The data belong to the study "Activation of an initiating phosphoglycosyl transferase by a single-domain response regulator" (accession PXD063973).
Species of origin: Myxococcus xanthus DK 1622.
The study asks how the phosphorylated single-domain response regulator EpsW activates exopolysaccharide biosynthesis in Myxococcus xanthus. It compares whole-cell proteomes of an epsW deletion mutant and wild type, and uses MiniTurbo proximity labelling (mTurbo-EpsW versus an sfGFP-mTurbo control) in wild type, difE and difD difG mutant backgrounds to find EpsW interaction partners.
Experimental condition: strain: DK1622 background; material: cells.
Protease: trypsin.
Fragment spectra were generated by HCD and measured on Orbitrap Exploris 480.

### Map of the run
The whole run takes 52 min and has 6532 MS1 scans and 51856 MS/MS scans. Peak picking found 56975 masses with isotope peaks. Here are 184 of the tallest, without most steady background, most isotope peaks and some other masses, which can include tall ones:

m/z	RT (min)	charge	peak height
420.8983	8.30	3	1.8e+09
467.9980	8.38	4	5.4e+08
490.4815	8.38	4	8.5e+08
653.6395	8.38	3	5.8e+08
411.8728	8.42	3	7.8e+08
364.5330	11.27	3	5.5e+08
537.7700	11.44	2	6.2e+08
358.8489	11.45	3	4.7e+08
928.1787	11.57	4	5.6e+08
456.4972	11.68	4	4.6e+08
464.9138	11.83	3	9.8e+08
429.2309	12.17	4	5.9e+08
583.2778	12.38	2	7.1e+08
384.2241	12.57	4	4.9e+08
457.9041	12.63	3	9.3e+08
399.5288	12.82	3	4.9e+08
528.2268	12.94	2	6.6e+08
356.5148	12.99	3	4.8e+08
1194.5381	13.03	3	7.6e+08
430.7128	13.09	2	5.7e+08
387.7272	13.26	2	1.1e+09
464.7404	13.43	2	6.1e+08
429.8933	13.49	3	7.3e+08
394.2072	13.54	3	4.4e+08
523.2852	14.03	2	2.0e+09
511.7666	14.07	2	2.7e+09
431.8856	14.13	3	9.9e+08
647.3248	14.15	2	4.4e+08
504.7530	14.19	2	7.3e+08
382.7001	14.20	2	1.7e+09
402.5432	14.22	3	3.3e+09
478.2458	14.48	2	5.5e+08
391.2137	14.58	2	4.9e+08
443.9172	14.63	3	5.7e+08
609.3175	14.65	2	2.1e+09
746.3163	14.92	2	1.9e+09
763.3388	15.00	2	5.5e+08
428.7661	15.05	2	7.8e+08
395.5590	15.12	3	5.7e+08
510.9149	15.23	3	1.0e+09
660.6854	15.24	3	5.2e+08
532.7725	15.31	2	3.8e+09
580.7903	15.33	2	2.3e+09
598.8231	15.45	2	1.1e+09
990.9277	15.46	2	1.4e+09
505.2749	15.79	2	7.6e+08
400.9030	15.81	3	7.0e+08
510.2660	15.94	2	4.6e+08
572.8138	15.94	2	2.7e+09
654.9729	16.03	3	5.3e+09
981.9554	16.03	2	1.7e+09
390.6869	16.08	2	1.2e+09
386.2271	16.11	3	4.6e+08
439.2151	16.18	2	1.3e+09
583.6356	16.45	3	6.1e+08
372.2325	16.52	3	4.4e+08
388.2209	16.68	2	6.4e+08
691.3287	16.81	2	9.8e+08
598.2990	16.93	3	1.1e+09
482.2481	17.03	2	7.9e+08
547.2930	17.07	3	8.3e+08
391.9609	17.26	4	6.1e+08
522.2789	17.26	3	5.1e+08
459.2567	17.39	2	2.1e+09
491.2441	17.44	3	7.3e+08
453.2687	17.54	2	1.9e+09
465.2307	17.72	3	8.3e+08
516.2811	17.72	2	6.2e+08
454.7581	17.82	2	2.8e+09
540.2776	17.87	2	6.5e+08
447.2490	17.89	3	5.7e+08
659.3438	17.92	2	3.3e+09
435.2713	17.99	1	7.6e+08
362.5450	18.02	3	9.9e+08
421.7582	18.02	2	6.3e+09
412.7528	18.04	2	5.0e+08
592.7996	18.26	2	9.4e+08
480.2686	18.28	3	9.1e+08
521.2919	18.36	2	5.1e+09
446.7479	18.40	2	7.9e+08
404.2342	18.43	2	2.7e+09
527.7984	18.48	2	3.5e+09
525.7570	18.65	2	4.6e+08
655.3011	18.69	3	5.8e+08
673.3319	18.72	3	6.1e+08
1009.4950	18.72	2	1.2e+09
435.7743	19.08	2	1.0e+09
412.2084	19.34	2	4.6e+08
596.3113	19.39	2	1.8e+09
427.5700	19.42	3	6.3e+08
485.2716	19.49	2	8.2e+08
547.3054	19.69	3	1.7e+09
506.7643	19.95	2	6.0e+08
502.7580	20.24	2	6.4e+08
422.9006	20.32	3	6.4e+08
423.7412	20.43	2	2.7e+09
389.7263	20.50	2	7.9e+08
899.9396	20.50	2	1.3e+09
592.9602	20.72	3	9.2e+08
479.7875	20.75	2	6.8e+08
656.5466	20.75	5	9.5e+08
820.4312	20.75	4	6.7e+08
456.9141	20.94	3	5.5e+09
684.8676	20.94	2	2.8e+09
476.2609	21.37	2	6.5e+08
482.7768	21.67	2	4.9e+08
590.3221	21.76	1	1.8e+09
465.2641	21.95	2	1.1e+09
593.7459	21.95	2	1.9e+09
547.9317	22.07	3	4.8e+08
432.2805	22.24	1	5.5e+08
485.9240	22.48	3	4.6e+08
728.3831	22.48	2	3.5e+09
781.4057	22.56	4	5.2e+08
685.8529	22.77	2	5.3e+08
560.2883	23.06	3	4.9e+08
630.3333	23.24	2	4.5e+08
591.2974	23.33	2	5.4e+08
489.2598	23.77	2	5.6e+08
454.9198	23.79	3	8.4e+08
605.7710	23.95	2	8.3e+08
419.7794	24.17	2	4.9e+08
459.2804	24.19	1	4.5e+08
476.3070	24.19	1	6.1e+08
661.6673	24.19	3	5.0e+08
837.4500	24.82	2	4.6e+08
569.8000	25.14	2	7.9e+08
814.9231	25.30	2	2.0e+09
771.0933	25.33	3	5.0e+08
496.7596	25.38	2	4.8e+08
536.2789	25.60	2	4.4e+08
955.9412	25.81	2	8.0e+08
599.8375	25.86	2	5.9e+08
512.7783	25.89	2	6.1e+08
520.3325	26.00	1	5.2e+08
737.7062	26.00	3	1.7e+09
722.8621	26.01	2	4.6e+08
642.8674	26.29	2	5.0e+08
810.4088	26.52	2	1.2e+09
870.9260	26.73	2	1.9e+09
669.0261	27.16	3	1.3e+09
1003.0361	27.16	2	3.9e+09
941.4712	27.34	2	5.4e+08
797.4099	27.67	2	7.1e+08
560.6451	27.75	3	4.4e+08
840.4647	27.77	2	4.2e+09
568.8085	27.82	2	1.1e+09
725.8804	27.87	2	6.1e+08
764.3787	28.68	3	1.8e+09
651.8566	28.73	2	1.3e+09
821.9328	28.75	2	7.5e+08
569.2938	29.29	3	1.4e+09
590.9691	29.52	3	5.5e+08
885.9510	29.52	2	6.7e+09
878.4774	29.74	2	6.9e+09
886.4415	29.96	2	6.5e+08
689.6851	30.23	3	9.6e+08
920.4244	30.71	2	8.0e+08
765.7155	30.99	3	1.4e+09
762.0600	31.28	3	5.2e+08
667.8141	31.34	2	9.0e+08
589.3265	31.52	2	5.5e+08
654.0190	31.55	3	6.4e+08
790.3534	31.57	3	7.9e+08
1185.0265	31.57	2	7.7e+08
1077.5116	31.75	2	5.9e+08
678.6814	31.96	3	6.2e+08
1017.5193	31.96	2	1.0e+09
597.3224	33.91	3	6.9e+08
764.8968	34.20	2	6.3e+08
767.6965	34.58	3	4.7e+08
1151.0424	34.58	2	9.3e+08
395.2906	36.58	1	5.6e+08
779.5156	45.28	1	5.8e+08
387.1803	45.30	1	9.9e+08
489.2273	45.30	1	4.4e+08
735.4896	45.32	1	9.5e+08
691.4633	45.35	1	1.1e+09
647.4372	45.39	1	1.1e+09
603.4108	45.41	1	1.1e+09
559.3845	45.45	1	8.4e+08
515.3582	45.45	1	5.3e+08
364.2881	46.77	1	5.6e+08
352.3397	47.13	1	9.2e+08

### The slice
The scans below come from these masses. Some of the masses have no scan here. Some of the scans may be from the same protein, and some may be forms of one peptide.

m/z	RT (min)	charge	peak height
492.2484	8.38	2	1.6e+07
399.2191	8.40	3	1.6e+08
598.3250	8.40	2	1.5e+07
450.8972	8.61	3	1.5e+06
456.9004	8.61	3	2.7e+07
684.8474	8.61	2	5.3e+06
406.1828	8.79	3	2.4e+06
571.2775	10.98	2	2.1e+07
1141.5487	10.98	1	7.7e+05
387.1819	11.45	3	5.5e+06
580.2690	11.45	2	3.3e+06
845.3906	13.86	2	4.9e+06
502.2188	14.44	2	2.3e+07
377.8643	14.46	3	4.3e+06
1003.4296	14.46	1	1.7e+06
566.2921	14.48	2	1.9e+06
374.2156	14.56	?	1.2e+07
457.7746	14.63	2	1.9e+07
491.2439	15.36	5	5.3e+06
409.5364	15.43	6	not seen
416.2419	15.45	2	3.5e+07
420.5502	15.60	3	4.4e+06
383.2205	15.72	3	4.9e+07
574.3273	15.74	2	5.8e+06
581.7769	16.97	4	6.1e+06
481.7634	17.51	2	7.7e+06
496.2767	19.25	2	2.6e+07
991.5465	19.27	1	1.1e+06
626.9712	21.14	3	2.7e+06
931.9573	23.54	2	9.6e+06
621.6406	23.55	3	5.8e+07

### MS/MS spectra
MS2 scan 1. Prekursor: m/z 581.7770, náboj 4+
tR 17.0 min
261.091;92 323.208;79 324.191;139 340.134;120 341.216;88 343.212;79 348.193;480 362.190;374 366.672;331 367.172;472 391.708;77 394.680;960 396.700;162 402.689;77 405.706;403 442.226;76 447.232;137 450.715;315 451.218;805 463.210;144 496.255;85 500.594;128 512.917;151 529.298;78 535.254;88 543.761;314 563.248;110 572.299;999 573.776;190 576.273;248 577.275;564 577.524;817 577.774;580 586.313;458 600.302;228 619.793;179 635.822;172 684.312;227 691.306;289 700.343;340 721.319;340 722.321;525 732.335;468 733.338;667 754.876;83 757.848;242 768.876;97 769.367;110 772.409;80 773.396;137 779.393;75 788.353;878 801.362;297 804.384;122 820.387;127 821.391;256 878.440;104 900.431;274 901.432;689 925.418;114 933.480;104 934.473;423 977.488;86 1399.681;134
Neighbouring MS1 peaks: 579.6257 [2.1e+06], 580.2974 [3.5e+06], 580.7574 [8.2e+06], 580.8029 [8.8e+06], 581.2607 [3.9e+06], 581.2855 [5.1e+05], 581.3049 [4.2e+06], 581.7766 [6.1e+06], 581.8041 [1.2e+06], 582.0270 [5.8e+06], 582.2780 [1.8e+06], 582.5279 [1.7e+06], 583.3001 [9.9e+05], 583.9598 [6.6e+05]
Explained peaks:
ion	m/z
y4	447.232
y5 +E	576.273
y6 +D	691.306
y7 +P	788.353
y7++	394.680
y8 +H	925.418
y8++	463.210
y10++ +AE	563.248
y11++ +L	619.793
y12++ +E	684.312
y13++ +F	757.848
y14++ +S	801.362
b5	586.313
b6++ +H	362.190
b7++ +S	405.706
b9++ +FE	543.761
b10++ +L	600.302
b11++ +A	635.822
b12 +E	1399.681
b12++	700.343
b13++ +H	768.876
b13+++	512.917
b7-H2O++	396.700
b9-NH3++	535.254
precursor-H2O++++	577.275
precursor-NH3++++	577.524
precursor-NH3++++ iso1	577.774
Potential peptides: {"RIC(cam)VGHSFELAEHPDESANR": 0.99}

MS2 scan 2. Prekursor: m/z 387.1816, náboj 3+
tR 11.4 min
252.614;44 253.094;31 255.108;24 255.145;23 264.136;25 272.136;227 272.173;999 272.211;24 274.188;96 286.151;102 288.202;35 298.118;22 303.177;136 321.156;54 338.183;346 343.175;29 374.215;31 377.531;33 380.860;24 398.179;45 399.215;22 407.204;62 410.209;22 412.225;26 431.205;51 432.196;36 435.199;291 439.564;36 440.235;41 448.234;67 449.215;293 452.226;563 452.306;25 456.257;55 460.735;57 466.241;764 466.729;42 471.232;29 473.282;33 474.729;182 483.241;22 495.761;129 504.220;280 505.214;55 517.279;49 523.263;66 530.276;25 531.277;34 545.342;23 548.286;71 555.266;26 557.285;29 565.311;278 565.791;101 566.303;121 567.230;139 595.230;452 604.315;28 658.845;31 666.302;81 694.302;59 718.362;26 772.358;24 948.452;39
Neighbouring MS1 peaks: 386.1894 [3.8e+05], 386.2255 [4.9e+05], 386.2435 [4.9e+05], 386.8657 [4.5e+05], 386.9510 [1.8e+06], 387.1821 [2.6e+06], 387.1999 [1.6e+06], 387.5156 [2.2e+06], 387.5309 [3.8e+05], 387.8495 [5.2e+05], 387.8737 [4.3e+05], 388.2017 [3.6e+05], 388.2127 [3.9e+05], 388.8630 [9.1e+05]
Explained peaks:
ion	m/z
y2 +YR	338.183
y3 +Q	466.241
y4 +V	565.311
b2 +RD	272.136
b3 +Y	435.199
b4 +C(cam)	595.230
b4++	298.118
b5 +V	694.302
y2-NH3	321.156
y3-H2O	448.234
y3-NH3	449.215
y4-NH3	548.286
b2-NH3	255.108
a3	407.204
a5	666.302
Potential peptides: {"RDYC(cam)VQYR": 0.99}

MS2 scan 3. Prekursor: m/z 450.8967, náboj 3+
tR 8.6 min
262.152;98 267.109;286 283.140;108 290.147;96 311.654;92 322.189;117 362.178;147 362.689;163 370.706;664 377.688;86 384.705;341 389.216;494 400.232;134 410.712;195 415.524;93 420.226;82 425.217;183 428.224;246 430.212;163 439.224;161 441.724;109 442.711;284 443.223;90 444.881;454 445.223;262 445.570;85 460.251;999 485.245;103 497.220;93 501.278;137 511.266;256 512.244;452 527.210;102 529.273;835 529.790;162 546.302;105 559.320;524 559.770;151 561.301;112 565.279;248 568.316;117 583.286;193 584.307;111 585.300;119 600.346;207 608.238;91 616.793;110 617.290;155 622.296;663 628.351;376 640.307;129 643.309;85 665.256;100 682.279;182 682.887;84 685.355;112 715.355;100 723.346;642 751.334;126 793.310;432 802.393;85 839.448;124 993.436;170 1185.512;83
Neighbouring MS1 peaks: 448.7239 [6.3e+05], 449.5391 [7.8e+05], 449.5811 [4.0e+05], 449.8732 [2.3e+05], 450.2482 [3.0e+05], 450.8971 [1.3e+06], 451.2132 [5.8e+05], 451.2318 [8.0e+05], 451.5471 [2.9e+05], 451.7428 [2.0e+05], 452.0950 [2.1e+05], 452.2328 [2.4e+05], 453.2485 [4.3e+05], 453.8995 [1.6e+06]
Explained peaks:
ion	m/z
y2 +SR	262.152
y3 +Y	425.217
y4 +S	512.244
y5 +A	583.286
y6 +G	640.307
y7 +T(-h2o)	723.346
y7++	362.178
b4	428.224
b5 +T	529.273
b6 +V	628.351
b8++ +T(-h2o)G	384.705
b9 +A	839.448
b9++	420.226
y5-H2O	565.279
y5-H2O++	283.140
y6-H2O	622.296
y6-H2O++	311.654
b5-H2O	511.266
a4	400.232
a5	501.278
a6	600.346
precursor-NH3+++	445.223
Potential peptides: {"ARAETVT(-h2o)GASYSR": 0.85}

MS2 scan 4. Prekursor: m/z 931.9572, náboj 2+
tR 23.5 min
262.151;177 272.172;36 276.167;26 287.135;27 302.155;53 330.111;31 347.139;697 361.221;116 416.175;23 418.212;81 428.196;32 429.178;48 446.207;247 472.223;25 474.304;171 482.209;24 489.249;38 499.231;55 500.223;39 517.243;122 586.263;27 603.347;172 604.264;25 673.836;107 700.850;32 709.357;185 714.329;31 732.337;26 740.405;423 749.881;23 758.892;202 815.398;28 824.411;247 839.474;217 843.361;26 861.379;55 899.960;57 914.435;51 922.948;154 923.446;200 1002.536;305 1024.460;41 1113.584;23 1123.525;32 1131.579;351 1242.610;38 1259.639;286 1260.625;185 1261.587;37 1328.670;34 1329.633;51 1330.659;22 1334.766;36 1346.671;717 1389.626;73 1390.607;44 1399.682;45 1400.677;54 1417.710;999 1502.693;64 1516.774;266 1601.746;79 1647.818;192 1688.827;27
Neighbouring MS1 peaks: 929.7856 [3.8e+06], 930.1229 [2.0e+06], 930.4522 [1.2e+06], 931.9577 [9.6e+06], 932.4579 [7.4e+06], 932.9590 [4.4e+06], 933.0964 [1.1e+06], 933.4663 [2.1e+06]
Explained peaks:
ion	m/z
y2 +SR	262.151
y3 +V	361.221
y4 +L	474.304
y5 +E	603.347
y6 +H	740.405
y7 +V	839.474
y8 +Y	1002.536
y9 +E	1131.579
y10 +Q	1259.639
y11 +S	1346.671
y11++	673.836
y12 +A	1417.710
y12++	709.357
y13 +V	1516.774
y13++	758.892
y14 +M	1647.818
y14++	824.411
b3 +SQM	347.139
b4 +V	446.207
b5 +A	517.243
b7 +SQ	732.337
b8 +E	861.379
b13	1502.693
y10-NH3	1242.610
y11-H2O	1328.670
y11-NH3	1329.633
y12-NH3	1400.677
y12-NH3++	700.850
y13-H2O++	749.881
b3-NH3	330.111
b4-H2O	428.196
b4-NH3	429.178
b5-H2O	499.231
b5-NH3	500.223
b6-H2O	586.263
b7-H2O	714.329
b8-H2O	843.361
a4	418.212
a5	489.249
precursor-H2O++	922.948
precursor-NH3++	923.446
ASQ internal	287.135
MVA internal	302.155
ASQE internal	416.175
Potential peptides: {"SQMVASQEYVHELVSR": 0.99}

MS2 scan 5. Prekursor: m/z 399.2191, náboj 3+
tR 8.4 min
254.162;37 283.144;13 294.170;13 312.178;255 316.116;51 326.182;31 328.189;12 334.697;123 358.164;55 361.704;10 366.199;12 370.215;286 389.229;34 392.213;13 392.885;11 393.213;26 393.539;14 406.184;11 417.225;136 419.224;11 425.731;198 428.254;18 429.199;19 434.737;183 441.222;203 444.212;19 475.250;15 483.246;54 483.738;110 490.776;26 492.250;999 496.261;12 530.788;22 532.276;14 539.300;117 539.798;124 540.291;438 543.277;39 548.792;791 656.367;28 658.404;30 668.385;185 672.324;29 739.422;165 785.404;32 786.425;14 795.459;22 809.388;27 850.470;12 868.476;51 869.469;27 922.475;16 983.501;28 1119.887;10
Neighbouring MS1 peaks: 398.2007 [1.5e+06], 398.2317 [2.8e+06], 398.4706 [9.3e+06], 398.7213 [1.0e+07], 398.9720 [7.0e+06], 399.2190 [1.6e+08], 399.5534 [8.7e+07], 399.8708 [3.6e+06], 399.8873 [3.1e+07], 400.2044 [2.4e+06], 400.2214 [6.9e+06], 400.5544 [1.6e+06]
Explained peaks:
ion	m/z
y2 +HR	312.178
y3 +E	441.222
y4 +V	540.291
y5 +K	668.385
y5++	334.697
y6 +A	739.422
y6++	370.215
y7++ +E	434.737
y8 +D	983.501
y8++	492.250
y9++ +L	548.792
y9+++	366.199
b3 +VLD	328.189
b6 +EAK	656.367
y2-H2O	294.170
y5-NH3++	326.182
y6-NH3++	361.704
y7-H2O++	425.731
y8-H2O++	483.246
y8-NH3++	483.738
precursor-H2O+++	393.213
DEA internal	316.116
LDE internal	358.164
EAKV internal	428.254
LDEA internal	429.199
DEAK internal	444.212
Potential peptides: {"VLDEAKVEHR": 0.99}

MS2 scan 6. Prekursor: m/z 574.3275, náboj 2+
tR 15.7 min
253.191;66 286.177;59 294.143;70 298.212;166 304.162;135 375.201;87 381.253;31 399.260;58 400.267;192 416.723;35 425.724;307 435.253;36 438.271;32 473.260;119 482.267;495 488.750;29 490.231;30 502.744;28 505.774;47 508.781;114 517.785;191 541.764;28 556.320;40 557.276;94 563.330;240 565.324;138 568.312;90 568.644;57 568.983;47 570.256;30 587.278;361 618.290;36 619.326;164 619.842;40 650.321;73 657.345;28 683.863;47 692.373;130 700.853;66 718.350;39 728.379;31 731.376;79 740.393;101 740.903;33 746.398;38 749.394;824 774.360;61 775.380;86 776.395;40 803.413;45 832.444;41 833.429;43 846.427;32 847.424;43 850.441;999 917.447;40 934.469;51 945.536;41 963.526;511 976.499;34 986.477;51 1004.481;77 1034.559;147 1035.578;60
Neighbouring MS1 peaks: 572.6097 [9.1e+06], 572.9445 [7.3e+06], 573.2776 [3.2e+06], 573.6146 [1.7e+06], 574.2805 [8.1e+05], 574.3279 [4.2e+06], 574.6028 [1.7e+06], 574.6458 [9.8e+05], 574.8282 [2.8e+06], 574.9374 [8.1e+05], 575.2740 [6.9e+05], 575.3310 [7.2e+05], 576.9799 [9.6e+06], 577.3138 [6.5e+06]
Explained peaks:
ion	m/z
y3 +PKR	400.267
y4 +Y	563.330
y5 +E	692.373
y6 +G	749.394
y6++	375.201
y7 +T	850.441
y7++	425.724
y8 +L	963.526
y8++	482.267
y9 +A	1034.559
y9++	517.785
b3 +LAL	298.212
b4 +T	399.260
y7-H2O++	416.723
y8-H2O++	473.260
y9-H2O++	508.781
b4-H2O	381.253
b5-H2O	438.271
precursor-H2O++	565.324
ALT internal	286.177
Potential peptides: {"LALTGEYPKR": 0.99}

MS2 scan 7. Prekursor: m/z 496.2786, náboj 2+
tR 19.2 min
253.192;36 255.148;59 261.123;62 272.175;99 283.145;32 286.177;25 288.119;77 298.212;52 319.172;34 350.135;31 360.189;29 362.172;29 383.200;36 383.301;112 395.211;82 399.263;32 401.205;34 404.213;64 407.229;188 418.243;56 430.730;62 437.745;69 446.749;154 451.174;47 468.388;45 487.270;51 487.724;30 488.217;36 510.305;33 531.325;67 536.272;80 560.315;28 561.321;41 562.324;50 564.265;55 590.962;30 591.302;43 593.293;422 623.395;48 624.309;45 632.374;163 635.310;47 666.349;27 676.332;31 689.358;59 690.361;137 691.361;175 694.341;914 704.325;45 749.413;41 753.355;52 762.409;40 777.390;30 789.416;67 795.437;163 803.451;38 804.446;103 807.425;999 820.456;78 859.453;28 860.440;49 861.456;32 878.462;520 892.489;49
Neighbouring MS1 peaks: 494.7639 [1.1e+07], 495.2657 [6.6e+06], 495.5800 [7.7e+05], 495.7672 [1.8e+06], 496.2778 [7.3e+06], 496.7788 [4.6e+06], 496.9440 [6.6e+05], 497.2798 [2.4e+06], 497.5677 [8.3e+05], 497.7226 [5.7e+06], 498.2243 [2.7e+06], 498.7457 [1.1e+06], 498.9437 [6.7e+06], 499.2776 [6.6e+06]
Compared with scan 6, the neutral mass is about 156.10 Da lighter. The peaks in common include that scan's b3 and b4. Shifted by that mass: scan 6's y4 to 407.229 (y3 here), y5 to 536.272 (y4 here), y6 to 593.293 (y5 here), y7 to 694.341 (y6 here), y8 to 807.425 (y7 here).
Explained peaks:
ion	m/z
y3 +YPK	407.229
y4 +E	536.272
y5 +G	593.293
y6 +T	694.341
y7 +L	807.425
y7++	404.213
y8 +A	878.462
b3 +LAL	298.212
b4 +T	399.263
y6-H2O	676.332
y7-H2O	789.416
y7-H2O++	395.211
y8-H2O++	430.730
precursor-H2O++	487.270
YP internal	261.123
ALT internal	286.177
TGE internal	288.119
GEY internal	350.135
LTGE internal	401.205
Potential peptides: {"LALTGEYPK": 0.99}

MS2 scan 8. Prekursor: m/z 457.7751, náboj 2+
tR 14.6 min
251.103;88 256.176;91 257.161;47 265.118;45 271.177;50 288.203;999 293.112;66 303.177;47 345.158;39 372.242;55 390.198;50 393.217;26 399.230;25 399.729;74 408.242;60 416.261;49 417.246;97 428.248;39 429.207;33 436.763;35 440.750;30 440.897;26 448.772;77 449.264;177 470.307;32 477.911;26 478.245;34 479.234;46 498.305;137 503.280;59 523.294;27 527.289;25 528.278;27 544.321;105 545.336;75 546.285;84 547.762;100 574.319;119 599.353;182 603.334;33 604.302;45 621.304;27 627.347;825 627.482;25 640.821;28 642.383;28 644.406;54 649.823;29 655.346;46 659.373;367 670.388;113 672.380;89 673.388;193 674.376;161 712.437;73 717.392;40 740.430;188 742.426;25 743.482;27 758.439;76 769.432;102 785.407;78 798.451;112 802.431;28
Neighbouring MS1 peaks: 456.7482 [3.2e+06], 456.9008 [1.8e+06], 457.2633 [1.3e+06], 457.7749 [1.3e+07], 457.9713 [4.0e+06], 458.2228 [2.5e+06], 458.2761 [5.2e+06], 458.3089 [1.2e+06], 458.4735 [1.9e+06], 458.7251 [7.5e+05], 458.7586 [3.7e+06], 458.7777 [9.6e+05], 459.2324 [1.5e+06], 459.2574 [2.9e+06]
Explained peaks:
ion	m/z
y2 +LR	288.203
y3 +E	417.246
y4 +E	546.285
y5 +L	659.373
y6++ +R	408.242
b2 +VR	256.176
b4 +LE	498.305
b5 +E	627.347
b6 +L	740.430
y2-NH3	271.177
y4-H2O	528.278
y6-NH3	798.451
y6-NH3++	399.729
a4	470.307
a5	599.353
a6	712.437
precursor-H2O++	448.772
precursor-NH3++	449.264
Potential peptides: {"VRLEELR": 0.99}
Probable second peptide in the scan: SGVVAIGGEK (2+, m/z 458.76): y4 390.198, y5 503.280, y6 574.319, y7 673.388

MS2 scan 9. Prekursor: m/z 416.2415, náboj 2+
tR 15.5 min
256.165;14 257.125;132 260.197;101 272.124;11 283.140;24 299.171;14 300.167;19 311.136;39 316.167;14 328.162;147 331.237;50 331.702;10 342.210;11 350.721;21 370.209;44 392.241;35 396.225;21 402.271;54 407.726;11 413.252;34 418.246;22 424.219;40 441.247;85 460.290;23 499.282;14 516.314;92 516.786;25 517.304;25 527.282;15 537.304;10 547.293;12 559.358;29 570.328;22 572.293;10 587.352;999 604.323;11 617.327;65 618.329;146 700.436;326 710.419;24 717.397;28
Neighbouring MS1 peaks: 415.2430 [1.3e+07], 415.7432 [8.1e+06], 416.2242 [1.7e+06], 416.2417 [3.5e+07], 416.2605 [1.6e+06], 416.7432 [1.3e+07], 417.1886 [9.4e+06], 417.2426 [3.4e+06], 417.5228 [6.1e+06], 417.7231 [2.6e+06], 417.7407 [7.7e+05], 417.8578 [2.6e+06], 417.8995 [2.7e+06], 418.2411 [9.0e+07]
Explained peaks:
ion	m/z
y2 +LK	260.197
y3 +A	331.237
y4 +A	402.271
y5 +N	516.314
y6 +A	587.352
y7 +I	700.436
y7++	350.721
b3 +MIA	316.167
b6 +NAA	572.293
y5-NH3	499.282
y6-NH3	570.328
y7-NH3++	342.210
precursor-NH3++	407.726
AAL internal	256.165
ANA internal	257.125
IAN internal	299.171
ANAA internal	328.162
IANA internal	370.209
Potential peptides: {"MIANAALK": 0.99}

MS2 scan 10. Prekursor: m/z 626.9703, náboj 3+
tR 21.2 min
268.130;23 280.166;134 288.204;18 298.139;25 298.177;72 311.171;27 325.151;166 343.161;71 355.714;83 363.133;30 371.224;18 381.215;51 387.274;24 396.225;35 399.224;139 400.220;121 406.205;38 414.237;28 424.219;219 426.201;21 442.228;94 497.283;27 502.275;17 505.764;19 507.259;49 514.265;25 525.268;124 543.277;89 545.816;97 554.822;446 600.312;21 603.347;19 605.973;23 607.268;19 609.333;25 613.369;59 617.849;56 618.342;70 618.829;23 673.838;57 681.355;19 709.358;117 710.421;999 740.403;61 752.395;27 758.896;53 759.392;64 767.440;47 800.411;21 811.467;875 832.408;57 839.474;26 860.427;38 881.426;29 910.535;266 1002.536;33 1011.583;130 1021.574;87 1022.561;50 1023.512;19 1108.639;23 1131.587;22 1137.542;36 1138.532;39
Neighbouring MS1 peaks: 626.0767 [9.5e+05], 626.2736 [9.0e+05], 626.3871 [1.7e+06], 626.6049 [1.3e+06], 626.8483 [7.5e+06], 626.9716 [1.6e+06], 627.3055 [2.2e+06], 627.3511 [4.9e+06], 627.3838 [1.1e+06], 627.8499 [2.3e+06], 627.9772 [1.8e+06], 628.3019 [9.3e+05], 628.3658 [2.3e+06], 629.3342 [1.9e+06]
Relative to scan 4, the neutral mass is about 15.99 Da heavier. Recurring here: that scan's y5, y6, y7, y8, y9, y11++, y12++ and y13++. Shifted by that mass, divided by the ion's charge: scan 4's b3 to 363.133, y14++ to 832.408.
Explained peaks:
ion	m/z
y5	603.347
y6 +H	740.403
y7 +V	839.474
y8 +Y	1002.536
y9 +E	1131.587
y11++ +SQ	673.838
y12++ +A	709.358
y13++ +V	758.896
y14++ +M(ox)	832.408
b3 +SQM(ox)	363.133
y14-CH4SO++	800.411
y13++ iso1	759.392
Potential peptides: {"SQM(ox)VASQEYVHELVSR": 0.90}
Probable second peptide in the scan: GSPTVTPPEVIR (2+, m/z 626.85): y2 288.204, b4 343.161, y3 387.274, b5 442.228, b6 543.277, y5 613.369, y6 710.421, y7 811.467, y8 910.535, y9 1011.583, y10 1108.639

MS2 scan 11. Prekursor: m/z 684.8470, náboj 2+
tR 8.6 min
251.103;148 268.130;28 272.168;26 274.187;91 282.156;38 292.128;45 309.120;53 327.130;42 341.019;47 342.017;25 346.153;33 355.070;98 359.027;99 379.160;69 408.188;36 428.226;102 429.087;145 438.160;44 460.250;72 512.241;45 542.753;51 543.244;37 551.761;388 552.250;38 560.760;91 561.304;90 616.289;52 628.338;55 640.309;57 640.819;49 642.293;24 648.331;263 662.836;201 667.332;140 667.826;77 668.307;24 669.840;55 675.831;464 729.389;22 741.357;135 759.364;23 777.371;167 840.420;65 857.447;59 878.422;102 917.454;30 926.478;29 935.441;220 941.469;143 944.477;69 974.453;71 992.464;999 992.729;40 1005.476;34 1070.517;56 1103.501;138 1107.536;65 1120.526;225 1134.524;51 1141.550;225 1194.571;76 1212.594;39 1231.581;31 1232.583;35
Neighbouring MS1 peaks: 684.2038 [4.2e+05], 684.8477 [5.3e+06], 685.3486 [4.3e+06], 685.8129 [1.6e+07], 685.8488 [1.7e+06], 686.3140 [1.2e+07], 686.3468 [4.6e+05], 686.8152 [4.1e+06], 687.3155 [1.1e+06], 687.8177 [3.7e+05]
Against scan 3, this peptide measures about 18.01 Da heavier. Recurring here: that scan's b4, b6, y4 and y6. Moved by the same mass: that scan's b9 to 857.447, y7 to 741.357.
Explained peaks:
ion	m/z
y4	512.241
y6 +GA	640.309
y7 +T	741.357
y8 +V	840.420
y9 +T	941.469
y10 +E	1070.517
y11 +A	1141.550
b4	428.226
b6 +TV	628.338
b7 +T	729.389
b9 +GA	857.447
b10 +S	944.477
b11 +Y	1107.536
b12 +S	1194.571
y3-NH3	408.188
y12-NH3++	640.819
b3-NH3	282.156
b10-H2O	926.478
precursor-H2O++	675.831
GASY internal	379.160
Potential peptides: {"ARAETVTGASYSR": 0.99}

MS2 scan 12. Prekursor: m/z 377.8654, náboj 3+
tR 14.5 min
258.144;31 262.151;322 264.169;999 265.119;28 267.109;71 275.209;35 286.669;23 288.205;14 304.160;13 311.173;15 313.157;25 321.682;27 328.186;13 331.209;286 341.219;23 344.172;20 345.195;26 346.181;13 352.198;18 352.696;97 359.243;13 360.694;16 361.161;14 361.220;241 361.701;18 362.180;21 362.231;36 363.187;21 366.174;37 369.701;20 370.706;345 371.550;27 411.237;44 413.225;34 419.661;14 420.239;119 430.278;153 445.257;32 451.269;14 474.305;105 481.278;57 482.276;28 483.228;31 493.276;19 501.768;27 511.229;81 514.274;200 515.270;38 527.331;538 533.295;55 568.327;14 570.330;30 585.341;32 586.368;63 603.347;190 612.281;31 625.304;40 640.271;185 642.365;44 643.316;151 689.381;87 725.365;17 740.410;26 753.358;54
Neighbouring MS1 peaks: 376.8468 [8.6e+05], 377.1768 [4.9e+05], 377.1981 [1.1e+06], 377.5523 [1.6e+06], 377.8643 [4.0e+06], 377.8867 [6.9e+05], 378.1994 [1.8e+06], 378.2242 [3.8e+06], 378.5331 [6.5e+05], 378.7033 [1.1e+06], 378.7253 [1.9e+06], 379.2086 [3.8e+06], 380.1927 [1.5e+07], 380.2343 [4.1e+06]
Relative to scan 4, the neutral mass is about 731.33 Da lighter. Recurring here: that scan's y2, y3, y4, y5 and y6.
Explained peaks:
ion	m/z
y2 +SR	262.151
y3 +V	361.220
y4 +L	474.305
y5 +E	603.347
y6 +H	740.410
y6++	370.706
y7++ +V	420.239
y8++ +Y	501.768
b4++	265.119
y5-H2O	585.341
y6-H2O++	361.701
y7-H2O++	411.237
b4-H2O	511.229
b5-H2O	640.271
b6-H2O	753.358
Potential peptides: {"EYVHELVSR": 0.99}

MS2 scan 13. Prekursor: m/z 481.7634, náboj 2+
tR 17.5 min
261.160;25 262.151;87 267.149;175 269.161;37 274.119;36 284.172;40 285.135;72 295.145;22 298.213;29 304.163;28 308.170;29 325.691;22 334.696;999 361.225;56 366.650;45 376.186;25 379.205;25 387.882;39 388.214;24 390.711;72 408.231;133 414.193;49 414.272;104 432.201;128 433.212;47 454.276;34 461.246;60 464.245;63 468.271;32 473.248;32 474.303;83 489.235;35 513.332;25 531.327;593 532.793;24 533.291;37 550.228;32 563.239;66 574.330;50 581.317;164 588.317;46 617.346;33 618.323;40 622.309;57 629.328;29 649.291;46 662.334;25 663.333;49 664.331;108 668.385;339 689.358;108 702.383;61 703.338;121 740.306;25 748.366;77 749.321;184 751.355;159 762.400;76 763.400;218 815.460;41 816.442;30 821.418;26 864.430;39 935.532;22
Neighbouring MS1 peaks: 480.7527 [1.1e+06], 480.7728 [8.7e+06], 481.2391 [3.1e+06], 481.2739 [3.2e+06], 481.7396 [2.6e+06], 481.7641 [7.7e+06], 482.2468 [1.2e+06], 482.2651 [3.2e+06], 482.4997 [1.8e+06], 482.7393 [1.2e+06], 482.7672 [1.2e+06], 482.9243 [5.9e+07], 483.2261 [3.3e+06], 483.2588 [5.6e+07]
Explained peaks:
ion	m/z
y2 +SR	262.151
y4 +IV	474.303
y5 +G	531.327
y6 +H	668.385
y6++	334.696
y7 +F	815.460
y7++	408.231
b2 +FF	295.145
b3 +H	432.201
y6-H2O++	325.691
b3-H2O	414.193
a2	267.149
precursor-NH3++	473.248
FH internal	285.135
HGI internal	308.170
Potential peptides: {"FFHGIVSR": 0.99}

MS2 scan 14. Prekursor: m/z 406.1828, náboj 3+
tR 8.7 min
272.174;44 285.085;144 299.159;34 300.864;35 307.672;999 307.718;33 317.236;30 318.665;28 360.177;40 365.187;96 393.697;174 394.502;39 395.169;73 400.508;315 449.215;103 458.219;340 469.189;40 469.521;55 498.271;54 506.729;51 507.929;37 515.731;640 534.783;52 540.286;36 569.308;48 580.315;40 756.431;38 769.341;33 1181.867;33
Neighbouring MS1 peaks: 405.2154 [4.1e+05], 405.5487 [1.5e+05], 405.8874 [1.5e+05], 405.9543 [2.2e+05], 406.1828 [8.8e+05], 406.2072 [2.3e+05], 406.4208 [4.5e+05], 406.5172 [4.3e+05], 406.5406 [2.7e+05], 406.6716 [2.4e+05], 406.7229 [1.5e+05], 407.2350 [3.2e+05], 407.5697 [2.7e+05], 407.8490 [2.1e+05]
Explained peaks:
ion	m/z
y5++	307.672
y6++ +N(deam)	365.187
y7++ +G	393.697
y8++ +E	458.219
y9++ +D	515.731
y4-NH3	540.286
y5-NH3++	299.159
y8-H2O++	449.215
y9-H2O++	506.729
precursor-NH3+++	400.508
Potential peptides: {"WDEGN(deam)GPERR": 0.99}

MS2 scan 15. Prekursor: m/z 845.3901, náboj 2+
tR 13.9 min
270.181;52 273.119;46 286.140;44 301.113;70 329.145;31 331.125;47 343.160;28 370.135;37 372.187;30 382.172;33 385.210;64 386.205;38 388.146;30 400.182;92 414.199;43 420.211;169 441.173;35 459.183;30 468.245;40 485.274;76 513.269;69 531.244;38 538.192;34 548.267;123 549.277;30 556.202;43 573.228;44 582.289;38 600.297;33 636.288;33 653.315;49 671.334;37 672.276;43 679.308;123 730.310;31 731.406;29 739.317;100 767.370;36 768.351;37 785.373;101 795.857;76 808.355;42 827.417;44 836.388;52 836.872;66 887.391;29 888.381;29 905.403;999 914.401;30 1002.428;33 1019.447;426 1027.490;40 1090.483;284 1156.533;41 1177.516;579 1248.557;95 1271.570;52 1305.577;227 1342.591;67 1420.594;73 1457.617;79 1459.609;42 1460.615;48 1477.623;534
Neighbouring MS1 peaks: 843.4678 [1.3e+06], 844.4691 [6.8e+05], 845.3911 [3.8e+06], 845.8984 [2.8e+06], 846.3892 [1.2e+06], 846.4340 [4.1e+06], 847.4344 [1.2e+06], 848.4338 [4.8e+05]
Explained peaks:
ion	m/z
y4	420.211
y5 +Q	548.267
y6 +M	679.308
y7 +E	808.355
y8 +P	905.403
y9 +N	1019.447
y10 +A	1090.483
y11 +S	1177.516
y12 +A	1248.557
y13 +G	1305.577
y14 +D	1420.594
y15 +G	1477.623
y15++	739.317
y16++ +I	795.857
b3 +VIG	270.181
b4 +D	385.210
b6 +GA	513.269
b7 +S	600.297
b8 +A	671.334
b9 +N	785.373
y5-NH3	531.244
y8-H2O	887.391
y8-NH3	888.381
y9-NH3	1002.428
y15-H2O	1459.609
y15-NH3	1460.615
y15-H2O++	730.310
b7-H2O	582.289
b9-H2O	767.370
b9-NH3	768.351
a6	485.274
precursor-H2O++	836.388
precursor-NH3++	836.872
SAN internal	273.119
IGD internal	286.140
GDGA internal	301.113
DGAS internal	331.125
IGDG internal	343.160
Potential peptides: {"VIGDGASANPEMQGESK": 0.99}

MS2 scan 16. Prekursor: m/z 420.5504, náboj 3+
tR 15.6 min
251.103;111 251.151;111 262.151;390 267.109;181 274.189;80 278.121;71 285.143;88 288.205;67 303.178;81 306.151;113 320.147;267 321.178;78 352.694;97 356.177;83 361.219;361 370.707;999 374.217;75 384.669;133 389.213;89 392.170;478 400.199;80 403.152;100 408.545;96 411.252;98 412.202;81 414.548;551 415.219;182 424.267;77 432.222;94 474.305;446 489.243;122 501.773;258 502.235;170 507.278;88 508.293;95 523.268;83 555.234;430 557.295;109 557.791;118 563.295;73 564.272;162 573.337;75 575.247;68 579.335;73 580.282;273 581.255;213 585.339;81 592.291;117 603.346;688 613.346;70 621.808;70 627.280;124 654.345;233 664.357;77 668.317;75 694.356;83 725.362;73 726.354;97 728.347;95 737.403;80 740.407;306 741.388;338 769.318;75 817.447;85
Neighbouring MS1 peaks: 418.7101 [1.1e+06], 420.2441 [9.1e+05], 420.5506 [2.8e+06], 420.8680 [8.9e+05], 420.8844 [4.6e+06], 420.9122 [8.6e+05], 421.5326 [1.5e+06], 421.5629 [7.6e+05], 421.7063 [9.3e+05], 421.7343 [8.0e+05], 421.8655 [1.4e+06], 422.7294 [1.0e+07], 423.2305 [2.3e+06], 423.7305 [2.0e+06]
Against scan 12, the neutral mass is about 128.06 Da heavier. Recurring here: that scan's y2, y3, y4, y5, y6, y6++ and y8++.
Explained peaks:
ion	m/z
y2 +SR	262.151
y3 +V	361.219
y4 +L	474.305
y5 +E	603.346
y6 +H	740.407
y6++	370.707
y8++ +YV	501.773
y5-H2O	585.339
y9-H2O++	557.295
b4-H2O	502.235
b5-H2O++	320.147
b6-NH3	769.318
b6-H2O++	384.669
precursor-H2O+++	414.548
HE internal	267.109
YVH internal	400.199
y9-H2O++ iso1	557.791
Potential peptides: {"QEYVHELVSR": 0.99}

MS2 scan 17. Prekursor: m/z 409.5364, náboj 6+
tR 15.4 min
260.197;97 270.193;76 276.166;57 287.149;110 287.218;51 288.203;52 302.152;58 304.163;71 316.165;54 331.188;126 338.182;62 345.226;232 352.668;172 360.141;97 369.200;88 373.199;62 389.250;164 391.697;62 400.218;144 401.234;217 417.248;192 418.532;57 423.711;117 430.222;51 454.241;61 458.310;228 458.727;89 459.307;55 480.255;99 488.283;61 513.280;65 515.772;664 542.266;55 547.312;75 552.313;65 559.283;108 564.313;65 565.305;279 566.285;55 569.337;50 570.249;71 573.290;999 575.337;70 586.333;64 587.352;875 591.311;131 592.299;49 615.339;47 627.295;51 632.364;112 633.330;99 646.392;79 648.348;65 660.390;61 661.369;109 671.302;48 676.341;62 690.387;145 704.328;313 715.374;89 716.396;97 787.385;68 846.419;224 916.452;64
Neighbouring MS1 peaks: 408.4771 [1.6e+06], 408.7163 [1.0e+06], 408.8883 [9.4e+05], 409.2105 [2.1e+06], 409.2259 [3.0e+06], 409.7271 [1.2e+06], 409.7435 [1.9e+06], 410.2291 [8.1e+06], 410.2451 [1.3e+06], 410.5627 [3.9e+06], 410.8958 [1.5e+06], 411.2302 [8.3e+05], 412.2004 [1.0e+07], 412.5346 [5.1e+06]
Relative to scan 1, this peptide measures about 128.10 Da heavier. Moved by the same mass, divided by the ion's charge: scan 1's y7 to 916.452 (y8 here), y7++ to 458.727 (y8++ here), y10++ to 627.295 (y11++ here).
Explained peaks:
ion	m/z
y8	916.452
y8++	458.727
y11++ +AEH	627.295
y11+++	418.532
b2 +RI	270.193
b3 +C(cam)	430.222
Potential peptides: {"RIC(cam)VGHSFELAEHPDESANRK": 0.90}
Probable second peptide in the scan: LRENYYTIR (3+, m/z 409.89): y2 288.203, y3 389.250, b4 513.280, y4 552.313, b5 676.341, y5 715.374

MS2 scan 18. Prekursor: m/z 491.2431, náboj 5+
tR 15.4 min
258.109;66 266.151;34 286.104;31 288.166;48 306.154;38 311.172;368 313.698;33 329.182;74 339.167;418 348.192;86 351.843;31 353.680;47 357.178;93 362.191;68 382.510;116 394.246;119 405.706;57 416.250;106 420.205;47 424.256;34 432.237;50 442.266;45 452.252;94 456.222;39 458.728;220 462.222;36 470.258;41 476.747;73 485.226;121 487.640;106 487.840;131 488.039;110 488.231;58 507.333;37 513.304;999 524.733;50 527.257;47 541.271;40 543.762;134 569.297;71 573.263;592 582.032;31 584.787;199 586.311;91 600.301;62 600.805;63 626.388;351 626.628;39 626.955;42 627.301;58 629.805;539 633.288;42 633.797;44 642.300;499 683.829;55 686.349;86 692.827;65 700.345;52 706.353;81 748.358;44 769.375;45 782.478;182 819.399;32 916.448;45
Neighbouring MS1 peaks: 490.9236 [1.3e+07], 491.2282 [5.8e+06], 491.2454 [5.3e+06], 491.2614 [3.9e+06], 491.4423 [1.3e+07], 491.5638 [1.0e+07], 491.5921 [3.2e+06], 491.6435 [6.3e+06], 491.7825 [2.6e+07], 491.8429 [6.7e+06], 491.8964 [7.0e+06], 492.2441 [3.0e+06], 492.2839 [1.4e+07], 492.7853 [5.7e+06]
Same neutral mass as scan 17, in a different charge state and at about the same time. Shared peaks include that scan's y8, y8++ and y11++.
Explained peaks:
ion	m/z
y5++	288.166
y7 +DE	819.399
y8 +P	916.448
y8++	458.728
y8+++	306.154
y9++ +H	527.257
y9+++	351.843
y11++ +AE	627.301
y12++ +L	683.829
y12+++	456.222
y13++ +E	748.358
b5	586.311
b6++ +H	362.191
b7++ +S	405.706
b9++ +FE	543.762
b10++ +L	600.301
b12++ +AE	700.345
b16+++	626.628
b20+++	769.375
y6-H2O	686.349
b5-NH3	569.297
b6-NH3	706.353
b6-NH3++	353.680
precursor-H2O^5	487.640
precursor-NH3^5	487.840
precursor-NH3^5 iso1	488.039
b10++ iso1	600.805
Potential peptides: {"RIC(cam)VGHSFELAEHPDESANRK": 0.99}
Probable second peptide in the scan: EAGVLPPAKT (2+, m/z 491.78): b3 258.109, b4 357.178, y4 416.250, b5 470.258, y5 513.304, y6 626.388, y8 782.478

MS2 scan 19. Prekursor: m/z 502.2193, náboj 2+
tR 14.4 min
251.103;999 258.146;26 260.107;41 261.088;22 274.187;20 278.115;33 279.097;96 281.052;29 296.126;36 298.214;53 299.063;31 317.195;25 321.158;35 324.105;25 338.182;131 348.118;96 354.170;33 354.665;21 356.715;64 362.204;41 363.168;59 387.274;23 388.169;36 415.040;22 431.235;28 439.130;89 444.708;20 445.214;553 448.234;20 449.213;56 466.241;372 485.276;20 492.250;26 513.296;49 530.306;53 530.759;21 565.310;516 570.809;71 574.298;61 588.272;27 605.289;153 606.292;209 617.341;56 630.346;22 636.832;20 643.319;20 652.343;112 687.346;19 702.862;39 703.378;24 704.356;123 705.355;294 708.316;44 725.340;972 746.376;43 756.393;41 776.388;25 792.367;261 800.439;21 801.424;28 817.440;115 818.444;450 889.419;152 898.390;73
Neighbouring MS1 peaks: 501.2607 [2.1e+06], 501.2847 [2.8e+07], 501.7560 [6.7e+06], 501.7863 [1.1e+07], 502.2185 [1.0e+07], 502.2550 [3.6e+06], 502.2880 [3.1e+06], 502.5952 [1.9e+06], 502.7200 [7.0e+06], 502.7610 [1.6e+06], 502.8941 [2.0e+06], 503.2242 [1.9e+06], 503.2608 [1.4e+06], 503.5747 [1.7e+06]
Compared with scan 2, the neutral mass is about 156.10 Da lighter. The peaks in common include scan 2's y2, y3 and y4. Shifted by that mass: that scan's b3 to 279.097 (b2 here), b4 to 439.130 (b3 here).
Explained peaks:
ion	m/z
y2 +YR	338.182
y3 +Q	466.241
y4 +V	565.310
y5 +C(cam)	725.340
y6++ +Y	444.708
b2 +DY	279.097
b3 +C(cam)	439.130
y2-NH3	321.158
y3-H2O	448.234
y3-NH3	449.213
y5-NH3	708.316
b2-H2O	261.088
a2	251.103
C(cam)V internal	260.107
Potential peptides: {"DYC(cam)VQYR": 0.99}
Probable second peptide in the scan: IPSMQEAAR (2+, m/z 501.75): y3 317.195, y5 574.298, y7 792.367, y8 889.419

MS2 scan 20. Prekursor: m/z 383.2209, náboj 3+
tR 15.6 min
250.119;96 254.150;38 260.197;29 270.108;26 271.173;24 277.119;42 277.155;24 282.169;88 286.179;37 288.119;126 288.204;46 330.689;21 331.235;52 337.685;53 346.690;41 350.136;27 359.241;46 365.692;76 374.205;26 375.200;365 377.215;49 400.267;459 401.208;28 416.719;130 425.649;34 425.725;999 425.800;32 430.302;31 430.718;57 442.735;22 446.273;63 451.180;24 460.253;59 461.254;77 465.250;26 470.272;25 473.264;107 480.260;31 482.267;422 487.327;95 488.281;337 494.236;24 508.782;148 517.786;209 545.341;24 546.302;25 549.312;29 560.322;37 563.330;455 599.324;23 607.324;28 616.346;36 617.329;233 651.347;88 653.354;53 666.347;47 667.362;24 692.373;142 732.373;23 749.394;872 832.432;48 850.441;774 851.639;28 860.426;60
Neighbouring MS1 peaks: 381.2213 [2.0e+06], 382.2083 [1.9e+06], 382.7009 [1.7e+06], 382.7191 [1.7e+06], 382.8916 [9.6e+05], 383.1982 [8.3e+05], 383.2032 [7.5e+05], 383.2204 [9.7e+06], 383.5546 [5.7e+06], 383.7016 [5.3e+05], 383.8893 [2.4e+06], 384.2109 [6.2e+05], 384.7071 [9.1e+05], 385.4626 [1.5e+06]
Same neutral mass as scan 6, at another charge and at about the same time. Shared peaks include that scan's y4, y5, y6, y6++, y7, y7++, y8++ and y9++.
Explained peaks:
ion	m/z
y3 +PKR	400.267
y4 +Y	563.330
y4++	282.169
y5 +E	692.373
y5++	346.690
y6 +G	749.394
y6++	375.200
y7 +T	850.441
y7++	425.725
y8++ +L	482.267
y9++ +A	517.786
y4-NH3	546.302
y5-H2O++	337.685
y6-NH3	732.373
y7-H2O	832.432
y7-H2O++	416.719
y8-H2O++	473.264
y9-H2O++	508.782
precursor-H2O+++	377.215
TGE-H2O internal	270.108
ALT internal	286.179
TGE internal	288.119
GEY internal	350.136
TGEY internal	451.180
Potential peptides: {"LALTGEYPKR": 0.99}

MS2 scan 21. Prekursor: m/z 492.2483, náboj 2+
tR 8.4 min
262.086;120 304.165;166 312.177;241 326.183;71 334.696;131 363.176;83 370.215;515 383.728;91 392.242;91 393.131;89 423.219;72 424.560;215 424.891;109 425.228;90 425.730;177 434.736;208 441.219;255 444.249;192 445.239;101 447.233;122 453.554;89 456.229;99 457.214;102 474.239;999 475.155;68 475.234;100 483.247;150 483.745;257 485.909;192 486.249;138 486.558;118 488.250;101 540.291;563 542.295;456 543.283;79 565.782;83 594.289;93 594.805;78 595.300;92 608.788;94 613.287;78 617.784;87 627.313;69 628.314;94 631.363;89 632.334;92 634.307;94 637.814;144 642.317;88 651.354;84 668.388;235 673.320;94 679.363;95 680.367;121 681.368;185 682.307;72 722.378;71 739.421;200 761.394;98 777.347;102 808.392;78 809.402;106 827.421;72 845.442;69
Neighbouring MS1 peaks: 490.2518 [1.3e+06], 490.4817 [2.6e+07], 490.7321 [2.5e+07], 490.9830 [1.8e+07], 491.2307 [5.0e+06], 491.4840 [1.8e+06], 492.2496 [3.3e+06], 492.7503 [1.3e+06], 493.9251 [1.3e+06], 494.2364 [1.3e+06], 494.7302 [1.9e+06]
Compared with scan 5, the neutral mass is about 212.15 Da lighter. The two peak together, so the shorter may have broken off the longer in the ion source. Shared peaks include scan 5's y2, y3, y4, y5, y5++, y6, y6++ and y7++.
Explained peaks:
ion	m/z
y2 +HR	312.177
y3 +E	441.219
y4 +V	540.291
y5 +K	668.388
y5++	334.696
y6 +A	739.421
y6++	370.215
y7++ +E	434.736
b5	543.283
y5-NH3	651.354
y5-NH3++	326.183
y7-H2O++	425.730
precursor-H2O++	483.247
Potential peptides: {"DEAKVEHR": 0.99}

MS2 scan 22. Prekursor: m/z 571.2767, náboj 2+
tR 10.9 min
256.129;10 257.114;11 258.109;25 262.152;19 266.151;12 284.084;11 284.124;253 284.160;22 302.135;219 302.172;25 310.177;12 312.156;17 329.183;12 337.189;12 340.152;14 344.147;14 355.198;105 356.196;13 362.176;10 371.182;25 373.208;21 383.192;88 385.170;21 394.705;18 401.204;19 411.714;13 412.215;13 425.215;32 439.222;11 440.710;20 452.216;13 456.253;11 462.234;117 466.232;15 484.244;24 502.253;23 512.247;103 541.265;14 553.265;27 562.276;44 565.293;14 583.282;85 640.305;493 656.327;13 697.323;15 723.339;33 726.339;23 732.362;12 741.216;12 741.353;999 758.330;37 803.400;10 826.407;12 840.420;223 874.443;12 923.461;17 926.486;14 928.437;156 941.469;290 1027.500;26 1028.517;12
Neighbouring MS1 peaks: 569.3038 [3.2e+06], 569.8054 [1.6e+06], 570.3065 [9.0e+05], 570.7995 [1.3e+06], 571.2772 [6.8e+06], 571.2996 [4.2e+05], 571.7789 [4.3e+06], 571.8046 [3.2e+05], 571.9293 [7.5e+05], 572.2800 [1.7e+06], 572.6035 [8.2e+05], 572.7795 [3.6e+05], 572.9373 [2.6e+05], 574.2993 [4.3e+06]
Compared with scan 11, this peptide measures about 227.14 Da lighter. Shared peaks include that scan's y4, y6, y7, y8 and y9. Shifted by that mass: that scan's b6 to 401.204 (b4 here), b7 to 502.253 (b5 here).
Explained peaks:
ion	m/z
y2 +SR	262.152
y3 +Y	425.215
y4 +S	512.247
y5 +A	583.282
y6 +G	640.305
y7 +T	741.353
y7++	371.182
y8 +V	840.420
y9 +T	941.469
b3 +AET	302.135
b4 +V	401.204
b5 +T	502.253
y7-H2O	723.339
y7-H2O++	362.176
y9-H2O	923.461
y9-H2O++	462.234
b3-H2O	284.124
b4-H2O	383.192
b5-H2O	484.244
b6-H2O	541.265
a4	373.208
precursor-H2O++	562.276
TVT-H2O internal	284.160
TVT internal	302.172
VTGA internal	329.183
Potential peptides: {"AETVTGASYSR": 0.99}

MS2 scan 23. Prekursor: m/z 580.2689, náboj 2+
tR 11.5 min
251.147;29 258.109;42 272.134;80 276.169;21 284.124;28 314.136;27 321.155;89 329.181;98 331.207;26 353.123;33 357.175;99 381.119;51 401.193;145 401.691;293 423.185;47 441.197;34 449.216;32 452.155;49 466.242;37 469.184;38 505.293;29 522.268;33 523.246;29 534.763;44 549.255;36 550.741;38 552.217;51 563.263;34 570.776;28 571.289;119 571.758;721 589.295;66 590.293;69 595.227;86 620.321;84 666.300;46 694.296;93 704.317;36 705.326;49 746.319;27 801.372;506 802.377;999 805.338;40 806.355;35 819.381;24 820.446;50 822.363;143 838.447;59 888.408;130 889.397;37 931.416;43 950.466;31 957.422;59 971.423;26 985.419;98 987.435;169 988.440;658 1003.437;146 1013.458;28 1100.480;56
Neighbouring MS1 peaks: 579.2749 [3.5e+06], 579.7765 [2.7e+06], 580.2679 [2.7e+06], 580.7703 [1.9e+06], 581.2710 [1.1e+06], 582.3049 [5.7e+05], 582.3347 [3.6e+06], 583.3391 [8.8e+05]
The same neutral mass as scan 2, at another charge and at about the same time. The peaks in common include that scan's b2, b4, b5 and y3.
Explained peaks:
ion	m/z
y3 +QYR	466.242
y6 +YC(cam)V	888.408
y7 +D	1003.437
b2 +RD	272.134
b4 +YC(cam)	595.227
b5 +V	694.296
b6 +Q	822.363
b7 +Y	985.419
y2-NH3	321.155
y3-NH3	449.216
b6-NH3	805.338
a5	666.300
a7	957.422
precursor-NH3++	571.758
Potential peptides: {"RDYC(cam)VQYR": 0.99}

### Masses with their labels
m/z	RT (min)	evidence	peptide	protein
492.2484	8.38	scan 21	DEAKVEHR	Rhs element Vgr family protein (Q1D312)
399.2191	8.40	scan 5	VLDEAKVEHR	Rhs element Vgr family protein (Q1D312)
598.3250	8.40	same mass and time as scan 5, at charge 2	VLDEAKVEHR	Rhs element Vgr family protein (Q1D312)
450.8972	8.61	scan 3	ARAETVT(-h2o)GASYSR	Rhs element Vgr family protein (Q1D312)
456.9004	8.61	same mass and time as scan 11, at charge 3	ARAETVTGASYSR	Rhs element Vgr family protein (Q1D312)
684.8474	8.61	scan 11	ARAETVTGASYSR	Rhs element Vgr family protein (Q1D312)
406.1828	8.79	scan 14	WDEGN(deam)GPERR	Rhs element Vgr family protein (Q1D312)
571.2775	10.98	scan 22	AETVTGASYSR	Rhs element Vgr family protein (Q1D312)
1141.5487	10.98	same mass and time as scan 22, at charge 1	AETVTGASYSR	Rhs element Vgr family protein (Q1D312)
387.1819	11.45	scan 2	RDYC(cam)VQYR	Rhs element Vgr family protein (Q1D312)
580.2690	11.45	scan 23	RDYC(cam)VQYR	Rhs element Vgr family protein (Q1D312)
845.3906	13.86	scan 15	VIGDGASANPEMQGESK	Rhs element Vgr family protein (Q1D312)
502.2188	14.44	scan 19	DYC(cam)VQYR	Rhs element Vgr family protein (Q1D312)
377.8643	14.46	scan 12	EYVHELVSR	Rhs element Vgr family protein (Q1D312)
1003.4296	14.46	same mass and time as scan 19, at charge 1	DYC(cam)VQYR	Rhs element Vgr family protein (Q1D312)
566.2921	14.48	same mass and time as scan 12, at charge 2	EYVHELVSR	Rhs element Vgr family protein (Q1D312)
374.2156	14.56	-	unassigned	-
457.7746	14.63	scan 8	VRLEELR	Rhs element Vgr family protein (Q1D312)
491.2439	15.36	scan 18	RIC(cam)VGHSFELAEHPDESANRK	Rhs element Vgr family protein (Q1D312)
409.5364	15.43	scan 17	RIC(cam)VGHSFELAEHPDESANRK	Rhs element Vgr family protein (Q1D312)
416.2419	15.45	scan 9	MIANAALK	Rhs element Vgr family protein (Q1D312)
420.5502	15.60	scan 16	QEYVHELVSR	Rhs element Vgr family protein (Q1D312)
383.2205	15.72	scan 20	LALTGEYPKR	Rhs element Vgr family protein (Q1D312)
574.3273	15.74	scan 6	LALTGEYPKR	Rhs element Vgr family protein (Q1D312)
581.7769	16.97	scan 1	RIC(cam)VGHSFELAEHPDESANR	Rhs element Vgr family protein (Q1D312)
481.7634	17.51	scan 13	FFHGIVSR	Rhs element Vgr family protein (Q1D312)
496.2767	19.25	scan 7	LALTGEYPK	Rhs element Vgr family protein (Q1D312)
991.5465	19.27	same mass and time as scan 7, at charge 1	LALTGEYPK	Rhs element Vgr family protein (Q1D312)
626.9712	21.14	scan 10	SQM(ox)VASQEYVHELVSR	Rhs element Vgr family protein (Q1D312)
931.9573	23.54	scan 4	SQMVASQEYVHELVSR	Rhs element Vgr family protein (Q1D312)
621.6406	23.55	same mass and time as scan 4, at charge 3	SQMVASQEYVHELVSR	Rhs element Vgr family protein (Q1D312)

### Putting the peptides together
- Scans 1, 2, 3, 4, 5, 6, 7, 8, 9, 10, 11, 12, 13, 14, 15, 16, 17, 18, 19, 20, 21, 22 and 23: 18 peptides of Rhs element Vgr family protein (MXAN_4800, Q1D312). These scans cover residues 1-8, 78-85, 89-98, 132-158, 188-204, 211-226 and 282-322 of its 754 residues.